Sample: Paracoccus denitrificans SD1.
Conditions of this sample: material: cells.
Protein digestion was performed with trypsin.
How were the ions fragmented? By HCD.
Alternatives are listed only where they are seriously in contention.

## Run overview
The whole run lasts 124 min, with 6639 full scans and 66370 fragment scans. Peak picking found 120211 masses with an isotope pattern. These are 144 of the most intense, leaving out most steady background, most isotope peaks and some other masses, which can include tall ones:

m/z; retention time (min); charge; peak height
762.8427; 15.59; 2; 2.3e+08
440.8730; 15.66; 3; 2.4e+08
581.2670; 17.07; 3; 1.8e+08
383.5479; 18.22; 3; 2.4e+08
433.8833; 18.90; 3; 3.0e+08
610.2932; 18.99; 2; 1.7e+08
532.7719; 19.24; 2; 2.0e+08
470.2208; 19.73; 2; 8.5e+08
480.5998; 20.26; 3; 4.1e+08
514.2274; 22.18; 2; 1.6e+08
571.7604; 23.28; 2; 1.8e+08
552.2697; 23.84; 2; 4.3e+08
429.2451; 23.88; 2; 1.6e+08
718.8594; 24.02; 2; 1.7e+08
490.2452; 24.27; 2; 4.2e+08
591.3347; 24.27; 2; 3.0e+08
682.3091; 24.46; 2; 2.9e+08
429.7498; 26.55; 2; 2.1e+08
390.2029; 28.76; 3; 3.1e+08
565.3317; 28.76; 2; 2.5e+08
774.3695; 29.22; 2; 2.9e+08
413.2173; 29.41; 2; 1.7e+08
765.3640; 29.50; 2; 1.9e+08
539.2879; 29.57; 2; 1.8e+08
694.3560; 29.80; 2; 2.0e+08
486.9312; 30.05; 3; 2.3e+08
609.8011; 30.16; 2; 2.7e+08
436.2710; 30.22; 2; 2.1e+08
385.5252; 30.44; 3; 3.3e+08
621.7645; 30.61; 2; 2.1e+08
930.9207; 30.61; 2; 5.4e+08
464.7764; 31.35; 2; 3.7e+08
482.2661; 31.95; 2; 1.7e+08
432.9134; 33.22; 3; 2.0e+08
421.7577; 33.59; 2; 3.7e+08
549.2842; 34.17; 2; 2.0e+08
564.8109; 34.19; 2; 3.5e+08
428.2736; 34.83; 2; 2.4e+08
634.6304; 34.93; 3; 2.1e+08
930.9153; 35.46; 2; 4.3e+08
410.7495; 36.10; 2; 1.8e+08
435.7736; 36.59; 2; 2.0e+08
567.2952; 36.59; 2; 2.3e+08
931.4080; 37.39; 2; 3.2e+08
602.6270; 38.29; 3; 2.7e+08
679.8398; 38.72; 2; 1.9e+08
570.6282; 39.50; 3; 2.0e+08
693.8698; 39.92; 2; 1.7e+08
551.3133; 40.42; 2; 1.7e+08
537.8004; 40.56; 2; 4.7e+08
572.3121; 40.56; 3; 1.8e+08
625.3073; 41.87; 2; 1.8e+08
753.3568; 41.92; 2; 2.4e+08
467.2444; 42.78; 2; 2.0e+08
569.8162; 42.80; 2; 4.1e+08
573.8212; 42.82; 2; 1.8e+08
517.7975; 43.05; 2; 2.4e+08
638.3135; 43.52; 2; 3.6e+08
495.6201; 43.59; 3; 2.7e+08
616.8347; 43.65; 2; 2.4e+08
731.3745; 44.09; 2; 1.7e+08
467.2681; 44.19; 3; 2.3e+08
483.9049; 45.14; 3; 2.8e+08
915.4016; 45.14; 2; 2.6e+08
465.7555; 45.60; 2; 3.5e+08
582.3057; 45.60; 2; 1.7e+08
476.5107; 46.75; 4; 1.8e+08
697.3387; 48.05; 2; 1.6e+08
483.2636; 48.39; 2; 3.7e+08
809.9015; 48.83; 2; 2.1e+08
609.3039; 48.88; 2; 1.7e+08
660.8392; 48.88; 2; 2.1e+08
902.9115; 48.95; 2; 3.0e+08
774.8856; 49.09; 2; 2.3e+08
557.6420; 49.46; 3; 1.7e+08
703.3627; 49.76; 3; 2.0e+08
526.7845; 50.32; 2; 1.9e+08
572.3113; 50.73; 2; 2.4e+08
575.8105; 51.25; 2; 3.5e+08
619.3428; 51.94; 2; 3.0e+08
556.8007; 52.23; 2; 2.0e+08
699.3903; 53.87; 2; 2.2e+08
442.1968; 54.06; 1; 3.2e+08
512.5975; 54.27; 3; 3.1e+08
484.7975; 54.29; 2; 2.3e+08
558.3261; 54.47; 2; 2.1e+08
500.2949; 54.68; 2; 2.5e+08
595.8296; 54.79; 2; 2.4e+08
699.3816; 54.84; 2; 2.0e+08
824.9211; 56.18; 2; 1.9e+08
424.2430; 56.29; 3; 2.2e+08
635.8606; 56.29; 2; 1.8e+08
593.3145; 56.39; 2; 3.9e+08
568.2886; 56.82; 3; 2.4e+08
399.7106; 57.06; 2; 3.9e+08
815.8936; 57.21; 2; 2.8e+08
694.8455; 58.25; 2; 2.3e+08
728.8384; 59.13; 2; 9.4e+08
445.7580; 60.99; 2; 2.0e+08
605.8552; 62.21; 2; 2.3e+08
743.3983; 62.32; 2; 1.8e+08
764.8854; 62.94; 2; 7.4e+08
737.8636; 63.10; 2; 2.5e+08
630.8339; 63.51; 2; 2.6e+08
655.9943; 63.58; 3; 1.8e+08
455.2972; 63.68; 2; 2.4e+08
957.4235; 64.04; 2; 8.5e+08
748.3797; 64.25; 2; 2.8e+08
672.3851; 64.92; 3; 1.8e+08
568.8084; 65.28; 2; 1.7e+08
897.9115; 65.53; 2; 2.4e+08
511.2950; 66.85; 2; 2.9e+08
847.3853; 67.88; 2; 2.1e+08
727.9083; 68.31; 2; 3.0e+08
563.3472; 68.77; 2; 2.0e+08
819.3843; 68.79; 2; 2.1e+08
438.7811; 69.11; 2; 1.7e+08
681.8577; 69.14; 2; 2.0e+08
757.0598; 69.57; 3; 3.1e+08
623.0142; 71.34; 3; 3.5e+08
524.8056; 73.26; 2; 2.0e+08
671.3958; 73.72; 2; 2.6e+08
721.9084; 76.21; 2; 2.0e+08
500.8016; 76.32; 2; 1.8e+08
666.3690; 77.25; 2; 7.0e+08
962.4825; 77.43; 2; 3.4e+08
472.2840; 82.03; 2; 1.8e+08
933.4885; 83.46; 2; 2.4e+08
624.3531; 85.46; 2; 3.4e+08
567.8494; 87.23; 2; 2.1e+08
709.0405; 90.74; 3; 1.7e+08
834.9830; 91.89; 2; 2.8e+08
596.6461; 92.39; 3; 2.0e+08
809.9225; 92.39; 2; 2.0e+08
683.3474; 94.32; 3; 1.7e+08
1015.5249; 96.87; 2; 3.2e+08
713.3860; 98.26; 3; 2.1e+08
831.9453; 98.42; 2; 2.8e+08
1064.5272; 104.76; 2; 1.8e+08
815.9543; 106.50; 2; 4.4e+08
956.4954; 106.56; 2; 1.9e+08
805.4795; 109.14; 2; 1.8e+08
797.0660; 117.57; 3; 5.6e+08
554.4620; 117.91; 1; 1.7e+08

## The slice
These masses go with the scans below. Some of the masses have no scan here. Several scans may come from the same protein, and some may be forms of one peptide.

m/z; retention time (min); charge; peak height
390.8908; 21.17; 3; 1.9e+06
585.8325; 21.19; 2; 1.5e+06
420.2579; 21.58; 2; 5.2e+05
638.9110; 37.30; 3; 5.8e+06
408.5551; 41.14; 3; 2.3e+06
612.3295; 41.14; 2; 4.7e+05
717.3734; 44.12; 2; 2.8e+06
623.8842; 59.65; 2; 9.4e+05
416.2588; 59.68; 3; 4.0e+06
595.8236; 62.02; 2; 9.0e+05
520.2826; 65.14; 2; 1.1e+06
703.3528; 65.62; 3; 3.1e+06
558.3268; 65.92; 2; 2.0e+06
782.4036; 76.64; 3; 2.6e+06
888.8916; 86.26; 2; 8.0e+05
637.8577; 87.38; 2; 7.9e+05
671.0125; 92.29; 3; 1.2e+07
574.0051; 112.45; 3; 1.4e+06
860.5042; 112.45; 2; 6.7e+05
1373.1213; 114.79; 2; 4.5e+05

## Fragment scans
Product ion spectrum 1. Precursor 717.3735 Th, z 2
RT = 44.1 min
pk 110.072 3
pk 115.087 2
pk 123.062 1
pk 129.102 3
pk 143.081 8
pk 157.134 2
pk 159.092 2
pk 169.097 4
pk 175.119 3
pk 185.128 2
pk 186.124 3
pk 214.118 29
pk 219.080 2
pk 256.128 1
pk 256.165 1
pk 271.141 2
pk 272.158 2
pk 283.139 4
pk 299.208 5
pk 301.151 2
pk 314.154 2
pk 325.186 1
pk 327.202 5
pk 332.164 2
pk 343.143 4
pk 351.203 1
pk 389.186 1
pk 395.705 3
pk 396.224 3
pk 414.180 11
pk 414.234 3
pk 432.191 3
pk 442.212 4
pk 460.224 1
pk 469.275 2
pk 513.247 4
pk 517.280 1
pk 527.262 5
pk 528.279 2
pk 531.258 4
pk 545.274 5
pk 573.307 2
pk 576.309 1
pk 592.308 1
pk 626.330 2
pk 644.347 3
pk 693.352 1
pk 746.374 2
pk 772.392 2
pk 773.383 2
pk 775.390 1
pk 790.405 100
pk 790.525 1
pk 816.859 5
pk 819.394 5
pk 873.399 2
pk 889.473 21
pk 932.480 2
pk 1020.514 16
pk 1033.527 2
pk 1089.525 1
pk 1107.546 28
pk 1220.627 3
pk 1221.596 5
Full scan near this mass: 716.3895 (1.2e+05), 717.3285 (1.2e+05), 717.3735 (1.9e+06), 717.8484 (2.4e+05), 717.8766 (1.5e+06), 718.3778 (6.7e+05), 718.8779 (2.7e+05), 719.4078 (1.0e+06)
Identified fragments:
115.09,a2
143.08,b2
157.13,internal AL-CO
175.12,y1
185.13,internal AL
186.12,a3
214.12,b3
219.08,internal SM
256.17,internal AAL
272.16,internal ALS
299.21,a4
314.15,internal LSM-H2O
327.20,b4
332.16,internal LSM
395.71,y8++
396.22,b5-H2O
414.23,b5
517.28,a6
527.26,b6-H2O
545.27,b6
592.31,y6
626.33,b7-H2O
644.35,b7
693.35,y7
772.39,y8-H2O
773.38,y8-NH3
790.41,y8
889.47,y9
1020.51,y10
1089.53,y11-H2O
1107.55,y11
1220.63,y12
Possible peptides:
* AAALSMVPTTTSAGR - 99%

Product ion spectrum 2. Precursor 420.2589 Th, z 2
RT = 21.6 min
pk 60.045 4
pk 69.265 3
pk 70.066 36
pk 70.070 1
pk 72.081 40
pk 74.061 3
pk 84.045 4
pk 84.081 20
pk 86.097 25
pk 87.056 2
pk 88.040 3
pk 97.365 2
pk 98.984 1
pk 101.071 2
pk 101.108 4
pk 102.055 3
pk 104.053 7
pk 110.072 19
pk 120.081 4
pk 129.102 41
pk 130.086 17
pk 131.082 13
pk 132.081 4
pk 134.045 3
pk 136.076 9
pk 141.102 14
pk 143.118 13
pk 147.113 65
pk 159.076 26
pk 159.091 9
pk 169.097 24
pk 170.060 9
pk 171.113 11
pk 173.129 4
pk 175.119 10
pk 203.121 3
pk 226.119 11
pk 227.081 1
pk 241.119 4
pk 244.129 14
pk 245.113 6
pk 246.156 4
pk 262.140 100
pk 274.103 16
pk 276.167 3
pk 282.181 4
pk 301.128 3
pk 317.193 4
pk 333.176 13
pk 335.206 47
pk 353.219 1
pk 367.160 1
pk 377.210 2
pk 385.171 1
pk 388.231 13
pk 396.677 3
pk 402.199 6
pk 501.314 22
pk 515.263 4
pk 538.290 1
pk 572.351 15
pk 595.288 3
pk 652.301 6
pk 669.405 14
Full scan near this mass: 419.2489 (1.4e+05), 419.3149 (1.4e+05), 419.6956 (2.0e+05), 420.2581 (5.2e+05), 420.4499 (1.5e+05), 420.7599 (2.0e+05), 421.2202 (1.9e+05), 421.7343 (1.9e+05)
Identified fragments:
70.07,imm(P)
72.08,imm(V)
86.10,imm(L/I)
143.12,a2
171.11,b2
175.12,y1
246.16,y2
282.18,internal PAI
317.19,y3
335.21,y7++
353.22,internal APAI
388.23,y4
501.31,y5
572.35,y6
669.41,y7
Possible peptides:
* VAPAIAAAR - 99%

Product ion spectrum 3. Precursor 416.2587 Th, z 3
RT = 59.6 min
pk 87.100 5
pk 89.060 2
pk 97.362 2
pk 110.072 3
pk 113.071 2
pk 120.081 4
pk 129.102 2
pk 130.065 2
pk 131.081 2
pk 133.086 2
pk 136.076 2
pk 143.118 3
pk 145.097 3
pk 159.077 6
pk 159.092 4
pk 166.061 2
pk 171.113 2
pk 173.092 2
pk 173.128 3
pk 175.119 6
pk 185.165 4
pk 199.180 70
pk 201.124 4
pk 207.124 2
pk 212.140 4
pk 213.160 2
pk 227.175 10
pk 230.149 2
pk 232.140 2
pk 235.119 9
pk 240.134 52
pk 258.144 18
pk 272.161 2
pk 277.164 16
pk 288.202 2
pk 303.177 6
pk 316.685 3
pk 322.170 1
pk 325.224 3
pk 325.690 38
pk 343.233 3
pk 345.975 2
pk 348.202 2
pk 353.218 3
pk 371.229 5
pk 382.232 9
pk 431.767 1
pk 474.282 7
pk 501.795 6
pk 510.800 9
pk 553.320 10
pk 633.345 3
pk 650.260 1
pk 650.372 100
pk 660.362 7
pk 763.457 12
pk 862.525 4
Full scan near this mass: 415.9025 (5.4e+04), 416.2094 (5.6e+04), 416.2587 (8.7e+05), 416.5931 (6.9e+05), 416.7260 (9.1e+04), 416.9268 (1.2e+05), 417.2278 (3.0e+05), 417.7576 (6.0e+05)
Identified fragments:
110.07,imm(H)
131.08,internal GT-CO
143.12,internal IG-CO
159.08,internal GT
171.11,internal IG
173.13,internal TV-CO
175.12,y1
185.17,internal VL-CO
199.18,a2
201.12,internal TV
207.12,internal PH-CO
213.16,internal VL
227.18,b2
232.14,y2
235.12,internal PH
240.13,internal GTV-H2O
258.14,internal GTV
272.16,internal IGT
277.16,y5++
303.18,y3
325.69,y6++
348.20,internal LPH
371.23,internal IGTV
382.23,y7++
431.77,y8++
501.80,y10-H2O++
510.80,y10++
553.32,y5
633.35,y6-NH3
650.37,y6
763.46,y7
862.53,y8
Possible peptides:
* LIGTVLPHLAGR - 99%

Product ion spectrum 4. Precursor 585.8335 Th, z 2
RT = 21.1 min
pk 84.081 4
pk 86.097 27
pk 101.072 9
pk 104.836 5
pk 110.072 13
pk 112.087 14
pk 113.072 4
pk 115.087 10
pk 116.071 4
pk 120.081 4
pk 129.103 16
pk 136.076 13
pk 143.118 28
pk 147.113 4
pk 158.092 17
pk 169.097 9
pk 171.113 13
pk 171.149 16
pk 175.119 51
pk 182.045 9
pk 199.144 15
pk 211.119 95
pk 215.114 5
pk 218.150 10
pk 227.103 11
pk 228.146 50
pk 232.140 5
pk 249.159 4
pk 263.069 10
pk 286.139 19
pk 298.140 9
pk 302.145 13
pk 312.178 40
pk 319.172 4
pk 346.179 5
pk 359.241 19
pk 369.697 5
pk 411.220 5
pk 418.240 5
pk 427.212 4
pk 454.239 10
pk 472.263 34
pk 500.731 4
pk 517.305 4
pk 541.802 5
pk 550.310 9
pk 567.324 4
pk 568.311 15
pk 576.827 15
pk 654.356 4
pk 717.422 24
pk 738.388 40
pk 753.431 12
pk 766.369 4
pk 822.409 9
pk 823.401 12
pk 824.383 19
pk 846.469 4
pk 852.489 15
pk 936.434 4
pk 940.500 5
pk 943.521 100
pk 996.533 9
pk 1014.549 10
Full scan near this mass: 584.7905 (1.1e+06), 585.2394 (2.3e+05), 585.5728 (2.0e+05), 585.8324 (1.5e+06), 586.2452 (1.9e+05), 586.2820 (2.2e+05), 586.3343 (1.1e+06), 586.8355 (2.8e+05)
Identified fragments:
86.10,imm(L/I)
112.09,imm(R-NH3)
158.09,y1-NH3
171.15,internal VV-CO
175.12,y1
199.14,internal VV
211.12,b2-NH3
215.11,y2-NH3
227.10,internal PE
228.15,b2
232.14,y2
302.15,y3-NH3
319.17,y3
418.24,y4
454.24,b4
472.26,y9++
517.31,y5
541.80,y10-NH3++
550.31,y10++
576.83,parent-H2O++
654.36,b6
717.42,y7
753.43,b7
846.47,y8
852.49,b8
943.52,y9
996.53,b10
Possible peptides:
* ARPESIVVSGR - 99%

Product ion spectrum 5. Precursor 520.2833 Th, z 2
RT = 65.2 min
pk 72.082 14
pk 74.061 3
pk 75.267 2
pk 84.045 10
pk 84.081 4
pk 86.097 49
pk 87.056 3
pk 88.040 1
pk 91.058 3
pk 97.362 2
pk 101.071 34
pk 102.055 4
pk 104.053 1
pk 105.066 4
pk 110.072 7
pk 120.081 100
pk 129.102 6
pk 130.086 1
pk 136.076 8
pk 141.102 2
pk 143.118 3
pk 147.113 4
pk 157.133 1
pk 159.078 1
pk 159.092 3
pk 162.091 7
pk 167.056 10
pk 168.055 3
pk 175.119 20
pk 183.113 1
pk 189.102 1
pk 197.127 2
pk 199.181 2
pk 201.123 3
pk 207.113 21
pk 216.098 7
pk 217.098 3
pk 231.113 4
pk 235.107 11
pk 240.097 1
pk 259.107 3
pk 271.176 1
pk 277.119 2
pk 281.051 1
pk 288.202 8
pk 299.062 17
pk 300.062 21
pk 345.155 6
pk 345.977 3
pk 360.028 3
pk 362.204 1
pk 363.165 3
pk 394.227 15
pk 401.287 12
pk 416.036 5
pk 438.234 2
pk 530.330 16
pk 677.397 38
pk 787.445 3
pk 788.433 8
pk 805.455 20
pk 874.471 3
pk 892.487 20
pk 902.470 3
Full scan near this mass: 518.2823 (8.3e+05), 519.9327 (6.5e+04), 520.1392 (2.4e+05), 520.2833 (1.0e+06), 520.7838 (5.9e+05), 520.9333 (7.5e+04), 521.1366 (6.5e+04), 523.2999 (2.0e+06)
Identified fragments:
84.05,imm(E-H2O)
86.10,imm(L/I)
101.07,imm(Q)
102.06,imm(E)
120.08,imm(F)
175.12,y1
207.11,a2
216.10,internal SQ
217.10,b2-H2O
235.11,b2
259.11,internal FE-H2O
271.18,y2-NH3
277.12,internal FE
288.20,y2
345.16,b3-H2O
363.17,b3
394.23,y6-H2O++
401.29,y3
438.23,y7-NH3++
530.33,y4
677.40,y5
787.45,y6-H2O
788.43,y6-NH3
805.46,y6
874.47,y7-H2O
892.49,y7
Possible peptides:
* FSQFELLR - 99%

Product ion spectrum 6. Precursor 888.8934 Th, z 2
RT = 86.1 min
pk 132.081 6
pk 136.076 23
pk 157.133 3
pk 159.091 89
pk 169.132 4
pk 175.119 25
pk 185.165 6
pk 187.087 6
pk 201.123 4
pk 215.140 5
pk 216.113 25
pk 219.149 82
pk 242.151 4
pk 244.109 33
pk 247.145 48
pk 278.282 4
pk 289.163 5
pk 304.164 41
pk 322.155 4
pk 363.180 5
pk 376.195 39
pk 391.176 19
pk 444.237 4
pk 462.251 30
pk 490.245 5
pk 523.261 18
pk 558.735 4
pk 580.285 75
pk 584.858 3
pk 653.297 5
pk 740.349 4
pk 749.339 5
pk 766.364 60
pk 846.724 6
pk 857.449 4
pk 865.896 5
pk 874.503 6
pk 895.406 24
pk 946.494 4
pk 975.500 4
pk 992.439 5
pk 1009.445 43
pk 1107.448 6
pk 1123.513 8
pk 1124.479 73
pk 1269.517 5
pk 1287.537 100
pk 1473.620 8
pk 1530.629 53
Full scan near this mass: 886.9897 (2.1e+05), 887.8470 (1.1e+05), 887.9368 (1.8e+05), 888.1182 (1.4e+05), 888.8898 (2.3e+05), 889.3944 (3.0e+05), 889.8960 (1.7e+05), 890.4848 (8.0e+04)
Identified fragments:
136.08,imm(Y)
159.09,imm(W)
175.12,y1
216.11,internal GW-CO
219.15,a2
244.11,internal GW
247.15,b2
289.16,y2
304.16,b3
376.20,y3
391.18,internal FGW
462.25,a4
490.25,b4
523.26,y4
580.29,y5
749.34,y6-NH3
766.36,y6
895.41,y7
1009.45,y8
1107.45,y9-NH3
1124.48,y9
1269.52,y10-H2O
1287.54,y10
1473.62,y11
1530.63,y12
Possible peptides:
* VFGWYDNEWGFSNR - 99%

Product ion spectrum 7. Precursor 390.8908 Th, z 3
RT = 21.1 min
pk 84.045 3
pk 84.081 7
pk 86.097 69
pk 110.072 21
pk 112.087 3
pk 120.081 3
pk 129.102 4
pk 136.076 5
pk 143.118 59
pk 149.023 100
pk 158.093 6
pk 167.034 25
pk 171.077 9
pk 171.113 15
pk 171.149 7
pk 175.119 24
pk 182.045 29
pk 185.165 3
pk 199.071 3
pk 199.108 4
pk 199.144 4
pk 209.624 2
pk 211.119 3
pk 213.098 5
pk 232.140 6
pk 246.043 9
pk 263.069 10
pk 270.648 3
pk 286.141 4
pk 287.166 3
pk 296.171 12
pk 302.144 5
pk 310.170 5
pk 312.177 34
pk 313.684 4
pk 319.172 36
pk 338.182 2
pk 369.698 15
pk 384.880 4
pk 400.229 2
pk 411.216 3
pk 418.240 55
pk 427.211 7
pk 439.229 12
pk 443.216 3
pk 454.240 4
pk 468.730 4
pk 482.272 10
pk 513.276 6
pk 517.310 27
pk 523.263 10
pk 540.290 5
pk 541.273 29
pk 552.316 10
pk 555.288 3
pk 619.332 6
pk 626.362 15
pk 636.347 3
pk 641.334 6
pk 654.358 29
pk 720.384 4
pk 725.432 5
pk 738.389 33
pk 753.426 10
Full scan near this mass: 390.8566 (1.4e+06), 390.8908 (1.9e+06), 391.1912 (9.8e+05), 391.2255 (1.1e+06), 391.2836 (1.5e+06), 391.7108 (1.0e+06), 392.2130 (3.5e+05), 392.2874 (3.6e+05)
Same neutral mass as scan 4, in a different charge state and at about the same time. Recurring here: scan 4's b4, b6, b7, y1, y2, y3, y4 and y5.
Identified fragments:
84.05,imm(E-H2O)
86.10,imm(L/I)
112.09,imm(R-NH3)
158.09,y1-NH3
175.12,y1
209.62,y4++
211.12,b2-NH3
232.14,y2
302.14,y3-NH3
319.17,y3
400.23,y4-H2O
418.24,y4
454.24,b4
513.28,a5
517.31,y5
523.26,b5-H2O
541.27,b5
626.36,a6
636.35,b6-H2O
654.36,b6
725.43,a7
753.43,b7
Possible peptides:
* ARPESIVVSGR - 99%
Apparently also in the isolation window: AVDM[Oxidation]PTIDHR, 3+, precursor 390.86. Ions: b2 171.11, b3 286.14, y2 312.18, y4 540.29, y5 641.33, y6 738.39

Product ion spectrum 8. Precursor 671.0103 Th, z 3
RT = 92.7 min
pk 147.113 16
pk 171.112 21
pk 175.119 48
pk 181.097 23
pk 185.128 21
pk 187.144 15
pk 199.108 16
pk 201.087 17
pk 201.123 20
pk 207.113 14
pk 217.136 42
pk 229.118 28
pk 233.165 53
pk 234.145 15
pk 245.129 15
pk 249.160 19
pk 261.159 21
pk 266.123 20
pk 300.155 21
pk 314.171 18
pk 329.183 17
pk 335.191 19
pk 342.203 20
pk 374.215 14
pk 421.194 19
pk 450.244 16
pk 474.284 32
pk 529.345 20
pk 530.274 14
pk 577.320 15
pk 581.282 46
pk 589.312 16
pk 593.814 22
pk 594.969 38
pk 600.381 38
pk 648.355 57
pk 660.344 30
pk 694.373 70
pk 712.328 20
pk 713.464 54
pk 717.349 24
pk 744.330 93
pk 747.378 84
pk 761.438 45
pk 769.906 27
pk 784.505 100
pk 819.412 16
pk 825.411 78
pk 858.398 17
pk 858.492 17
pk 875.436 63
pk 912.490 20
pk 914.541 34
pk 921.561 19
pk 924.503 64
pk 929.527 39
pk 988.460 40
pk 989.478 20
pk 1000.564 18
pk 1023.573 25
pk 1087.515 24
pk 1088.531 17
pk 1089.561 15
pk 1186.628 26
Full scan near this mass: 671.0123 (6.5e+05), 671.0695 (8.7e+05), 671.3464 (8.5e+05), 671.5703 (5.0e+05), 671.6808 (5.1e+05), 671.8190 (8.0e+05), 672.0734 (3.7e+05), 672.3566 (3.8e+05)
Identified fragments:
147.11,y1
234.15,y2
314.17,internal IAE
335.19,y3
421.19,b7++
577.32,y5
648.36,y6
744.33,b6
761.44,y7
924.50,y8
988.46,b8
1023.57,y9
1087.52,b9
Possible peptides:
* EHISNYPFVYIAEITSK - 99%
Apparently also in the isolation window: AGHIAMLMPTLQSADLWR, 3+, precursor 671.01. Ions: y1 175.12, b3 266.12, b5 450.24, y3 474.28, b6 581.28, y4 589.31, y5 660.34, b7 694.37, y6 747.38, b8 825.41, y7 875.44, y9 1089.56

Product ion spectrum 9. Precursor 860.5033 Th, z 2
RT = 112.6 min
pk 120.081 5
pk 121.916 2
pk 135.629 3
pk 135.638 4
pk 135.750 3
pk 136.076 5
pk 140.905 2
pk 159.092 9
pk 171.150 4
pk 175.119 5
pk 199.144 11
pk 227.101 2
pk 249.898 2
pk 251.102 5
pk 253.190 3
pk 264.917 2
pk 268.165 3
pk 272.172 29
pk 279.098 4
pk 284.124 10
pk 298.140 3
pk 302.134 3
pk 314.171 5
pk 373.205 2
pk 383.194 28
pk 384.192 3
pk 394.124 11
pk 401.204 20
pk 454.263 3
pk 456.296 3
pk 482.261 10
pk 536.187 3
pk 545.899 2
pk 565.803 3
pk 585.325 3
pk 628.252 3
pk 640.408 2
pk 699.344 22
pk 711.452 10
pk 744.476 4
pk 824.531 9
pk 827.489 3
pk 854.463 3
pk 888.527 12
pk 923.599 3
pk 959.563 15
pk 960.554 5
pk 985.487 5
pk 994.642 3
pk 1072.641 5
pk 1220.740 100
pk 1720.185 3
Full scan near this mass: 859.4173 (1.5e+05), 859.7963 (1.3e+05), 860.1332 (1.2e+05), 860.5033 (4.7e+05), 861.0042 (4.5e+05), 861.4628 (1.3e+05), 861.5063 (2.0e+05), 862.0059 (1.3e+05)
Identified fragments:
171.15,a2
175.12,y1
199.14,b2
227.10,internal PE
272.17,y2
284.12,internal VDS-H2O
298.14,internal PEA
302.13,internal VDS
314.17,b3
373.21,a4
383.19,b4-H2O
401.20,b4
456.30,y4
482.26,b5-H2O
640.41,y6
711.45,y7
824.53,y8
923.60,y9
994.64,y10
1220.74,y12
Possible peptides:
* VVDSVPEAVLAALIAPR - 99%

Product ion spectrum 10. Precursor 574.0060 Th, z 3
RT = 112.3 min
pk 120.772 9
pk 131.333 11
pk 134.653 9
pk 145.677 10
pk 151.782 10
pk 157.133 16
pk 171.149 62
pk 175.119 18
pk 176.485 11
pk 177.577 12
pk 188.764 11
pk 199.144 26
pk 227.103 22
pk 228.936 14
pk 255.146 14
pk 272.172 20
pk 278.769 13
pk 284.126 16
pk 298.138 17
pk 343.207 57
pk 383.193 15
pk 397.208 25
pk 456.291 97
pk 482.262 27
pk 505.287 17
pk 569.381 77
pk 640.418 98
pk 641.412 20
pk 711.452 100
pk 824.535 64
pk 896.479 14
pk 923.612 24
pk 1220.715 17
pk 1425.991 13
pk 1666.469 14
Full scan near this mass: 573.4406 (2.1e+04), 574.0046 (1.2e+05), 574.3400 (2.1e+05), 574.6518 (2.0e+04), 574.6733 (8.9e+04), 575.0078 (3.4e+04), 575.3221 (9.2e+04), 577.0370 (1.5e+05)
The same neutral mass as scan 9, at another charge and at about the same time. The peaks in common include scan 9's y1, y2, y4, y6, y7, y8, y9 and y12.
Identified fragments:
171.15,a2
175.12,y1
199.14,b2
227.10,internal PE
255.15,y2-NH3
272.17,y2
298.14,internal PEA
343.21,y3
383.19,b4-H2O
397.21,internal VPEA
456.29,y4
482.26,b5-H2O
569.38,y5
640.42,y6
711.45,y7
824.54,y8
896.48,b9
923.61,y9
1220.72,y12
Possible peptides:
* VVDSVPEAVLAALIAPR - 99%

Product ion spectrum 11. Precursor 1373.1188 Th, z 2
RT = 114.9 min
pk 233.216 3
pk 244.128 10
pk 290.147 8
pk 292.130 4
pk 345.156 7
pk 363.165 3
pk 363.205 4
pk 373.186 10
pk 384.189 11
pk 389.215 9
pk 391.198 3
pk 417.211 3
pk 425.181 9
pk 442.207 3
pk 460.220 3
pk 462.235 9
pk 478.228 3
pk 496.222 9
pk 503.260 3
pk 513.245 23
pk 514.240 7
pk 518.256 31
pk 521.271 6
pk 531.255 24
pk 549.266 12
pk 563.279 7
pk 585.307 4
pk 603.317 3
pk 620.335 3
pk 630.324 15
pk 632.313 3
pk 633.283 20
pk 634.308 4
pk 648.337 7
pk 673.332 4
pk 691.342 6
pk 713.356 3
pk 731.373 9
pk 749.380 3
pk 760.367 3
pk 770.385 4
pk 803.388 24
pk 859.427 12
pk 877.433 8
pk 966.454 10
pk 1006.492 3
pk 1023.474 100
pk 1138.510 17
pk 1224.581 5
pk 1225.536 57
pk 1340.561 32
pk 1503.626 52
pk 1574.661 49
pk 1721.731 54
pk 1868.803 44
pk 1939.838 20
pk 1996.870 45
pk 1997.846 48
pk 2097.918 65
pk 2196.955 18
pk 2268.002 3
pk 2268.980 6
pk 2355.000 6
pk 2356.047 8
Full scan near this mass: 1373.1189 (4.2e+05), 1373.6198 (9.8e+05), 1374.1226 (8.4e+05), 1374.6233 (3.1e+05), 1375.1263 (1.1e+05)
Identified fragments: no assignments
Possible peptides: not identified

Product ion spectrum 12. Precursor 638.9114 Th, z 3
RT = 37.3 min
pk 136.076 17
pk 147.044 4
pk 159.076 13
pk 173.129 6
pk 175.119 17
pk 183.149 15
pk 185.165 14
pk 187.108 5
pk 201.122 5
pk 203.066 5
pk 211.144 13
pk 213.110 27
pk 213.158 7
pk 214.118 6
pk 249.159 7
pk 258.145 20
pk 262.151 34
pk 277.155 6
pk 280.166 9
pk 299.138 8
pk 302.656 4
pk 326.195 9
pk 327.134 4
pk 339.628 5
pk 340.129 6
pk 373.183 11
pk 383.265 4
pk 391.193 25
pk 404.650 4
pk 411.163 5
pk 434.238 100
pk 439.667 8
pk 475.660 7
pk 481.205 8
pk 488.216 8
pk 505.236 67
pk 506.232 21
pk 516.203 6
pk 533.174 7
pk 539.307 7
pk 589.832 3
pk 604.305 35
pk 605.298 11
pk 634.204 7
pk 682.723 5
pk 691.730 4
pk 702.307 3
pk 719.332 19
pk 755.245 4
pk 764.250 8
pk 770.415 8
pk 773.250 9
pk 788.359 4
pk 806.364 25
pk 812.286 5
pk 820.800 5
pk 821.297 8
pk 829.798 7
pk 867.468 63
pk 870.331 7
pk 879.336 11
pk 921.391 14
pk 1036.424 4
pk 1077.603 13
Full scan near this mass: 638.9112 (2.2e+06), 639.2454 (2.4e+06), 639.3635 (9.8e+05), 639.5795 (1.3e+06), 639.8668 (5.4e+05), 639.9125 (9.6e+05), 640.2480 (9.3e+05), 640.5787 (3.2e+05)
Identified fragments: no assignments
Possible peptides: no reliable match

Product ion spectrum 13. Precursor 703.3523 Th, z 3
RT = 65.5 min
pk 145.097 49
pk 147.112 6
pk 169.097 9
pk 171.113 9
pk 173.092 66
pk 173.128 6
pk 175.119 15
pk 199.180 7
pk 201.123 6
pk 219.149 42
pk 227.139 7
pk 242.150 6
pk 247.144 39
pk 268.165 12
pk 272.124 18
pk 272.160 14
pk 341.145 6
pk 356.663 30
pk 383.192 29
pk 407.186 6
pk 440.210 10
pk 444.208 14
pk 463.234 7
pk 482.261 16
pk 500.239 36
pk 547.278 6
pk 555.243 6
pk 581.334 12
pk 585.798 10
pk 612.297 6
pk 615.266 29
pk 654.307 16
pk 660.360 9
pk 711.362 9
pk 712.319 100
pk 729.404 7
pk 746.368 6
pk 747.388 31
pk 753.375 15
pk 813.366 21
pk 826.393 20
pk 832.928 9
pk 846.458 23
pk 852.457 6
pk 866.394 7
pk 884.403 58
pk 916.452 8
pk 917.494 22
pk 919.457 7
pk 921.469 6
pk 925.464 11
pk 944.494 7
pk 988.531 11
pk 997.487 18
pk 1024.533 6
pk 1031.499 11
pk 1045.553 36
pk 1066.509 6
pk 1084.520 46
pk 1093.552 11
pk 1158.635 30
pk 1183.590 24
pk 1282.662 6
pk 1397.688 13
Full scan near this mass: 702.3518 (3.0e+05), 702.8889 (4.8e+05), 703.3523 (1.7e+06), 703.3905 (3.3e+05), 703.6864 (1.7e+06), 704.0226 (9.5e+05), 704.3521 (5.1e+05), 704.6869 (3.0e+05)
Identified fragments: no assignments
Possible peptides: not identified
Several fragments fit a peptide of similar m/z: FVLGAAVSGVEVEK, 2+, precursor 702.89. Ions: y1 147.11, b2 247.14, y6 660.36, y7 747.39, y8 846.46, y9 917.49, y10 988.53, y11 1045.55, y12 1158.64

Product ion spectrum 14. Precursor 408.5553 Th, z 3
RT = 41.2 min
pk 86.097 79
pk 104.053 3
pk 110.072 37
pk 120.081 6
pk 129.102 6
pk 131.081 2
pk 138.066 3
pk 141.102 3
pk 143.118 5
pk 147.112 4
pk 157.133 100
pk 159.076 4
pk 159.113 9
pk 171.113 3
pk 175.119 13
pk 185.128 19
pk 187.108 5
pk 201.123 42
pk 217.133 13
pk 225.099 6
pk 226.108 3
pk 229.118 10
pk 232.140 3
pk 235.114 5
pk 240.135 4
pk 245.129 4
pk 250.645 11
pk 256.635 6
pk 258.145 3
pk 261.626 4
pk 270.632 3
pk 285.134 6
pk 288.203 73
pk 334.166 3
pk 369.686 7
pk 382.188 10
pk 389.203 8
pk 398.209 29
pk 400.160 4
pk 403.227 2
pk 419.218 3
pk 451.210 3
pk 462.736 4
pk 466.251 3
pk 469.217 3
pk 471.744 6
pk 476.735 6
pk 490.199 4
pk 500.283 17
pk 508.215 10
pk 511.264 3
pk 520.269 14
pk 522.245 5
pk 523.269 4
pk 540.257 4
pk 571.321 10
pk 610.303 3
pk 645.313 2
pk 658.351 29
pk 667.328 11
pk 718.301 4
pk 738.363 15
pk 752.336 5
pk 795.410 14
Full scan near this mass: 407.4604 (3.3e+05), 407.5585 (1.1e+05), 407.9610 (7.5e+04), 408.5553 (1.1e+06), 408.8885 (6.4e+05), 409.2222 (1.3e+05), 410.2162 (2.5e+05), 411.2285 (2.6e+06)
Identified fragments:
86.10,imm(L/I)
110.07,imm(H)
120.08,imm(F)
131.08,internal SA-CO
157.13,a2
159.08,internal SA
175.12,y1
185.13,b2
201.12,internal DL-CO
217.13,internal PF-CO
225.10,internal HS
229.12,internal DL
245.13,internal PF
250.65,y4++
285.13,internal FH
288.20,y2
382.19,internal PFH
389.20,y7-H2O++
398.21,y7++
403.23,y3
462.74,y8-H2O++
469.22,internal PFHS
471.74,y8++
500.28,y4
511.26,y9-H2O++
520.27,y9++
540.26,internal PFHSA
571.32,y5
658.35,y6
795.41,y7
Possible peptides:
* AIPFHSAPDLR - 99%

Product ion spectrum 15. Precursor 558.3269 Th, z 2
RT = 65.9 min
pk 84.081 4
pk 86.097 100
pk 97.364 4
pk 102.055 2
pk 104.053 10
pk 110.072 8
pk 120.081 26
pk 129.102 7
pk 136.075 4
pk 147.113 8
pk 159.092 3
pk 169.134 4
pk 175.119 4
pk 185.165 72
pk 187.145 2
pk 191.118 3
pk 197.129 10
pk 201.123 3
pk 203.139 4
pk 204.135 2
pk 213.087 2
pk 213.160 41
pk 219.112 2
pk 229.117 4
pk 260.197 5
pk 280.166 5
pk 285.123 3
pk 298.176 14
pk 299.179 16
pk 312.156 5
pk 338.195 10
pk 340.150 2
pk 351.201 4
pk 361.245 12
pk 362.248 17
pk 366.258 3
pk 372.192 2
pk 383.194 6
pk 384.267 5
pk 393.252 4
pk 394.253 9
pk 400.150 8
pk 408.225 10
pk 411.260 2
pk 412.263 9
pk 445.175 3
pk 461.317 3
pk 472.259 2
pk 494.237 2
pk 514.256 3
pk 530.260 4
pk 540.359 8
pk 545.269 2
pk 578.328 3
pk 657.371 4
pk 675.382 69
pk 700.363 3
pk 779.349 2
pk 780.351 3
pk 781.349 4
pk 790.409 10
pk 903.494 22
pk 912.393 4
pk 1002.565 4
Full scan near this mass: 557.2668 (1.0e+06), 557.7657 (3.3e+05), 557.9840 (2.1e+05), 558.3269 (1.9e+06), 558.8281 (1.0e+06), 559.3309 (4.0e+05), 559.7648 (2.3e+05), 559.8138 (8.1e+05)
Identified fragments:
84.08,imm(K-NH3)
86.10,imm(L/I)
120.08,imm(F)
129.10,y1-H2O
147.11,y1
185.17,a2
201.12,internal ID-CO
204.14,y2
213.09,internal DP
213.16,b2
229.12,internal ID
338.20,y7++
351.20,y3
383.19,internal IDPG
408.23,y4
472.26,internal PGIGF
578.33,y6
675.38,y7
790.41,y8
903.49,y9
1002.57,y10
Possible peptides:
* IVIDPGIGFGK - 99%

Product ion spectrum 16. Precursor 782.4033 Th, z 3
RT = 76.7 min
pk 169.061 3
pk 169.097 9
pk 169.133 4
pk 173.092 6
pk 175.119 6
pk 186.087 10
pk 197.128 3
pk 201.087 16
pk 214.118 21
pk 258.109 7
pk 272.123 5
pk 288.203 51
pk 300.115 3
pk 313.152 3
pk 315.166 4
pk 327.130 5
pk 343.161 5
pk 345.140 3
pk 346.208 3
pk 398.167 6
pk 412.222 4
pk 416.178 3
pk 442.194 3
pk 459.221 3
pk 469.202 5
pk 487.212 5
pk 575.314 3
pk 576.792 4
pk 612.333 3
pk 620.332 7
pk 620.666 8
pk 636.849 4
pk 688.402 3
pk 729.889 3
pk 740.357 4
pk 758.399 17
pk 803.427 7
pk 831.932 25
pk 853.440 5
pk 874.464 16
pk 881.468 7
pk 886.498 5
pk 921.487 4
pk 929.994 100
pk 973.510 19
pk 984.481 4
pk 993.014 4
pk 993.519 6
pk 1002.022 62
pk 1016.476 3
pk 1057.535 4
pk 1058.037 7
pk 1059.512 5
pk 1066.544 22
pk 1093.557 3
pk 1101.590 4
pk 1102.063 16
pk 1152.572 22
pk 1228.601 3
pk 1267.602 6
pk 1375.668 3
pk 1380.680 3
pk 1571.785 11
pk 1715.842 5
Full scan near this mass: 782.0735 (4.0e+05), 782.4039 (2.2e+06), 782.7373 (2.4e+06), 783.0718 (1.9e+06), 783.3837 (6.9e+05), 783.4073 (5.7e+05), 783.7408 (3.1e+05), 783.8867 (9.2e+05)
Identified fragments:
169.13,internal PV-CO
173.09,internal AE-CO
175.12,y1
197.13,internal PV
201.09,internal AE
214.12,b3
258.11,internal AEG
272.12,internal AAE
288.20,y2
315.17,a4
343.16,b4
345.14,internal AEGS
459.22,a6
469.20,b6-H2O
487.21,b6
636.85,y11++
729.89,y12++
758.40,y13++
831.93,y14++
881.47,y15++
886.50,y8
921.49,y16-NH3++
929.99,y16++
973.51,y17++
993.01,y18-H2O++
993.52,y18-H2O++ isotope
1002.02,y18++
1057.54,y19-H2O++
1058.04,y19-NH3++
1066.54,y19++
1093.56,y20-NH3++
1102.06,y20++
Possible peptides:
* AAAEGSPVFGWTERPLVSSDLR - 99%

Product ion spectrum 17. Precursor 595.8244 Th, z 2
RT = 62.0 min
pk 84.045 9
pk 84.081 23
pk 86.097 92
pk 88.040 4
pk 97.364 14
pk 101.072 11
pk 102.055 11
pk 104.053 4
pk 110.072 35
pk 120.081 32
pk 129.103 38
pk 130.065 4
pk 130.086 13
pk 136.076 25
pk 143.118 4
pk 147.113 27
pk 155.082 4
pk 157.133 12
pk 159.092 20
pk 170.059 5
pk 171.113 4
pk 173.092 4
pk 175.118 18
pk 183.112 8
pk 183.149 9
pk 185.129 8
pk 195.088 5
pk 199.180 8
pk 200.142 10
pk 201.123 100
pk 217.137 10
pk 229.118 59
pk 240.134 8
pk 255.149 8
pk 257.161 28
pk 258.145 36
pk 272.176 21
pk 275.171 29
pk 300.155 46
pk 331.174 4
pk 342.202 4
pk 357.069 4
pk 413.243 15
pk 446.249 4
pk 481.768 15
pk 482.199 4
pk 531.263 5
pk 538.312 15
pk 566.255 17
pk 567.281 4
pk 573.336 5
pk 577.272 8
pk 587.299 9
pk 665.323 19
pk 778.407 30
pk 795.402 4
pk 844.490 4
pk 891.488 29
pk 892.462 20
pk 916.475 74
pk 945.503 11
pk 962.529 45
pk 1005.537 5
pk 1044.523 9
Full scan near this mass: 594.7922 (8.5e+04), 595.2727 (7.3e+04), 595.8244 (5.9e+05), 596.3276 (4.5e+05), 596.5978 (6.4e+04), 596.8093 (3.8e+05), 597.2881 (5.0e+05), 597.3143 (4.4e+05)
Identified fragments: no assignments
Possible peptides: unidentified

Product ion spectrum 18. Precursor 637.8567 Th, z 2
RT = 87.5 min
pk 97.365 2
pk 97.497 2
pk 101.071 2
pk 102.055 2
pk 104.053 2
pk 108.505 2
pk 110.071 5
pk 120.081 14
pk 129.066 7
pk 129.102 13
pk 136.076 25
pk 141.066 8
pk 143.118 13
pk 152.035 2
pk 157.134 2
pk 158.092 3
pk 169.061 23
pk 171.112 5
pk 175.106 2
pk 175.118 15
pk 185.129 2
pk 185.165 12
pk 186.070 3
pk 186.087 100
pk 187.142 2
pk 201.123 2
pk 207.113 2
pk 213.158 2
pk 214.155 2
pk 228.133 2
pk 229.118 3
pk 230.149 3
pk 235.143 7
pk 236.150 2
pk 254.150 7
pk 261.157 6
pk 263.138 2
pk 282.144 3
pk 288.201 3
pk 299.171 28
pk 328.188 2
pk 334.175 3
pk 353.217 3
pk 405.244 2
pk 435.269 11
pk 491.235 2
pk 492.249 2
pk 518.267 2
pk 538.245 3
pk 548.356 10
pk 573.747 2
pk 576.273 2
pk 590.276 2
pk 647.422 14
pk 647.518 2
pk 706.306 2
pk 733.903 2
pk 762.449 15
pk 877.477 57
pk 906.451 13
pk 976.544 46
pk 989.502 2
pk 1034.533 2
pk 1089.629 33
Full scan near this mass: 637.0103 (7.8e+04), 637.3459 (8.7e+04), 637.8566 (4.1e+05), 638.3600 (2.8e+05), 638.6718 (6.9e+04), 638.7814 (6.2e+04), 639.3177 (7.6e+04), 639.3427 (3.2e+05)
Identified fragments:
101.07,imm(Q)
120.08,imm(F)
158.09,a2
169.06,b2-NH3
175.12,y1
185.17,internal LV-CO
186.09,b2
213.16,internal LV
261.16,internal LF
282.14,b3-NH3
288.20,y2
299.17,b3
328.19,internal LVD
435.27,y3
548.36,y4
647.42,y5
762.45,y6
877.48,y7
976.54,y8
1089.63,y9
Possible peptides:
* GQLVDDVLFLR - 99%

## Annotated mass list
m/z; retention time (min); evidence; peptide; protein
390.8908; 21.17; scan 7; ARPESIVVSGR; Glyceraldehyde-3-phosphate dehydrogenase, type I (A1B0X5)
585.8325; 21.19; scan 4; ARPESIVVSGR; Glyceraldehyde-3-phosphate dehydrogenase, type I (A1B0X5)
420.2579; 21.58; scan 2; VAPAIAAAR; Dihydropteroate synthase (A1AZG2)
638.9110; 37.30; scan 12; unlabelled; -
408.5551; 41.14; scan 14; AIPFHSAPDLR; Glyceraldehyde-3-phosphate dehydrogenase, type I (A1B0X5)
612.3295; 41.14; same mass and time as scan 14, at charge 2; AIPFHSAPDLR; Glyceraldehyde-3-phosphate dehydrogenase, type I (A1B0X5)
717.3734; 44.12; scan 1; AAALSMVPTTTSAGR; Glyceraldehyde-3-phosphate dehydrogenase, type I (A1B0X5)
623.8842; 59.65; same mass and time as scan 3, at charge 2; LIGTVLPHLAGR; Glyceraldehyde-3-phosphate dehydrogenase, type I (A1B0X5)
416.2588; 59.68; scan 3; LIGTVLPHLAGR; Glyceraldehyde-3-phosphate dehydrogenase, type I (A1B0X5)
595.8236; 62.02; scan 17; unlabelled; -
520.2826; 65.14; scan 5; FSQFELLR; Dihydropteroate synthase (A1AZG2)
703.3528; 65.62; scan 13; unlabelled; -
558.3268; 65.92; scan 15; IVIDPGIGFGK; Dihydropteroate synthase (A1AZG2)
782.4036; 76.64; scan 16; AAAEGSPVFGWTERPLVSSDLR; Glyceraldehyde-3-phosphate dehydrogenase, type I (A1B0X5)
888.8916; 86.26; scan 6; VFGWYDNEWGFSNR; Glyceraldehyde-3-phosphate dehydrogenase, type I (A1B0X5)
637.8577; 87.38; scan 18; GQLVDDVLFLR; cGAS/DncV-like nucleotidyltransferase C-terminal helical domain-containing protein (A1B3G7)
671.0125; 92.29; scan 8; EHISNYPFVYIAEITSK; cGAS/DncV-like nucleotidyltransferase C-terminal helical domain-containing protein (A1B3G7)
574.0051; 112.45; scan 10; VVDSVPEAVLAALIAPR; Dihydropteroate synthase (A1AZG2)
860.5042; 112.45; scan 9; VVDSVPEAVLAALIAPR; Dihydropteroate synthase (A1AZG2)
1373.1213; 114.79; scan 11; unlabelled; -

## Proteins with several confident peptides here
- Scans 1, 3, 4, 6, 7, 14 and 16: 6 peptides of Glyceraldehyde-3-phosphate dehydrogenase, type I (Pden_1060, A1B0X5). These scans cover residues 76-86, 201-227, 264-296 and 307-320 of its 331 residues.
- Scans 2, 5, 9, 10 and 15: 4 peptides of Dihydropteroate synthase (Pden_0544, A1AZG2). These scans cover residues 24-31, 38-54, 124-132 and 227-237 of its 323 residues.
- Scans 8 and 18: 2 peptides of cGAS/DncV-like nucleotidyltransferase C-terminal helical domain-containing protein (Pden_1969, A1B3G7). These scans cover residues 131-141 and 209-225 of its 374 residues.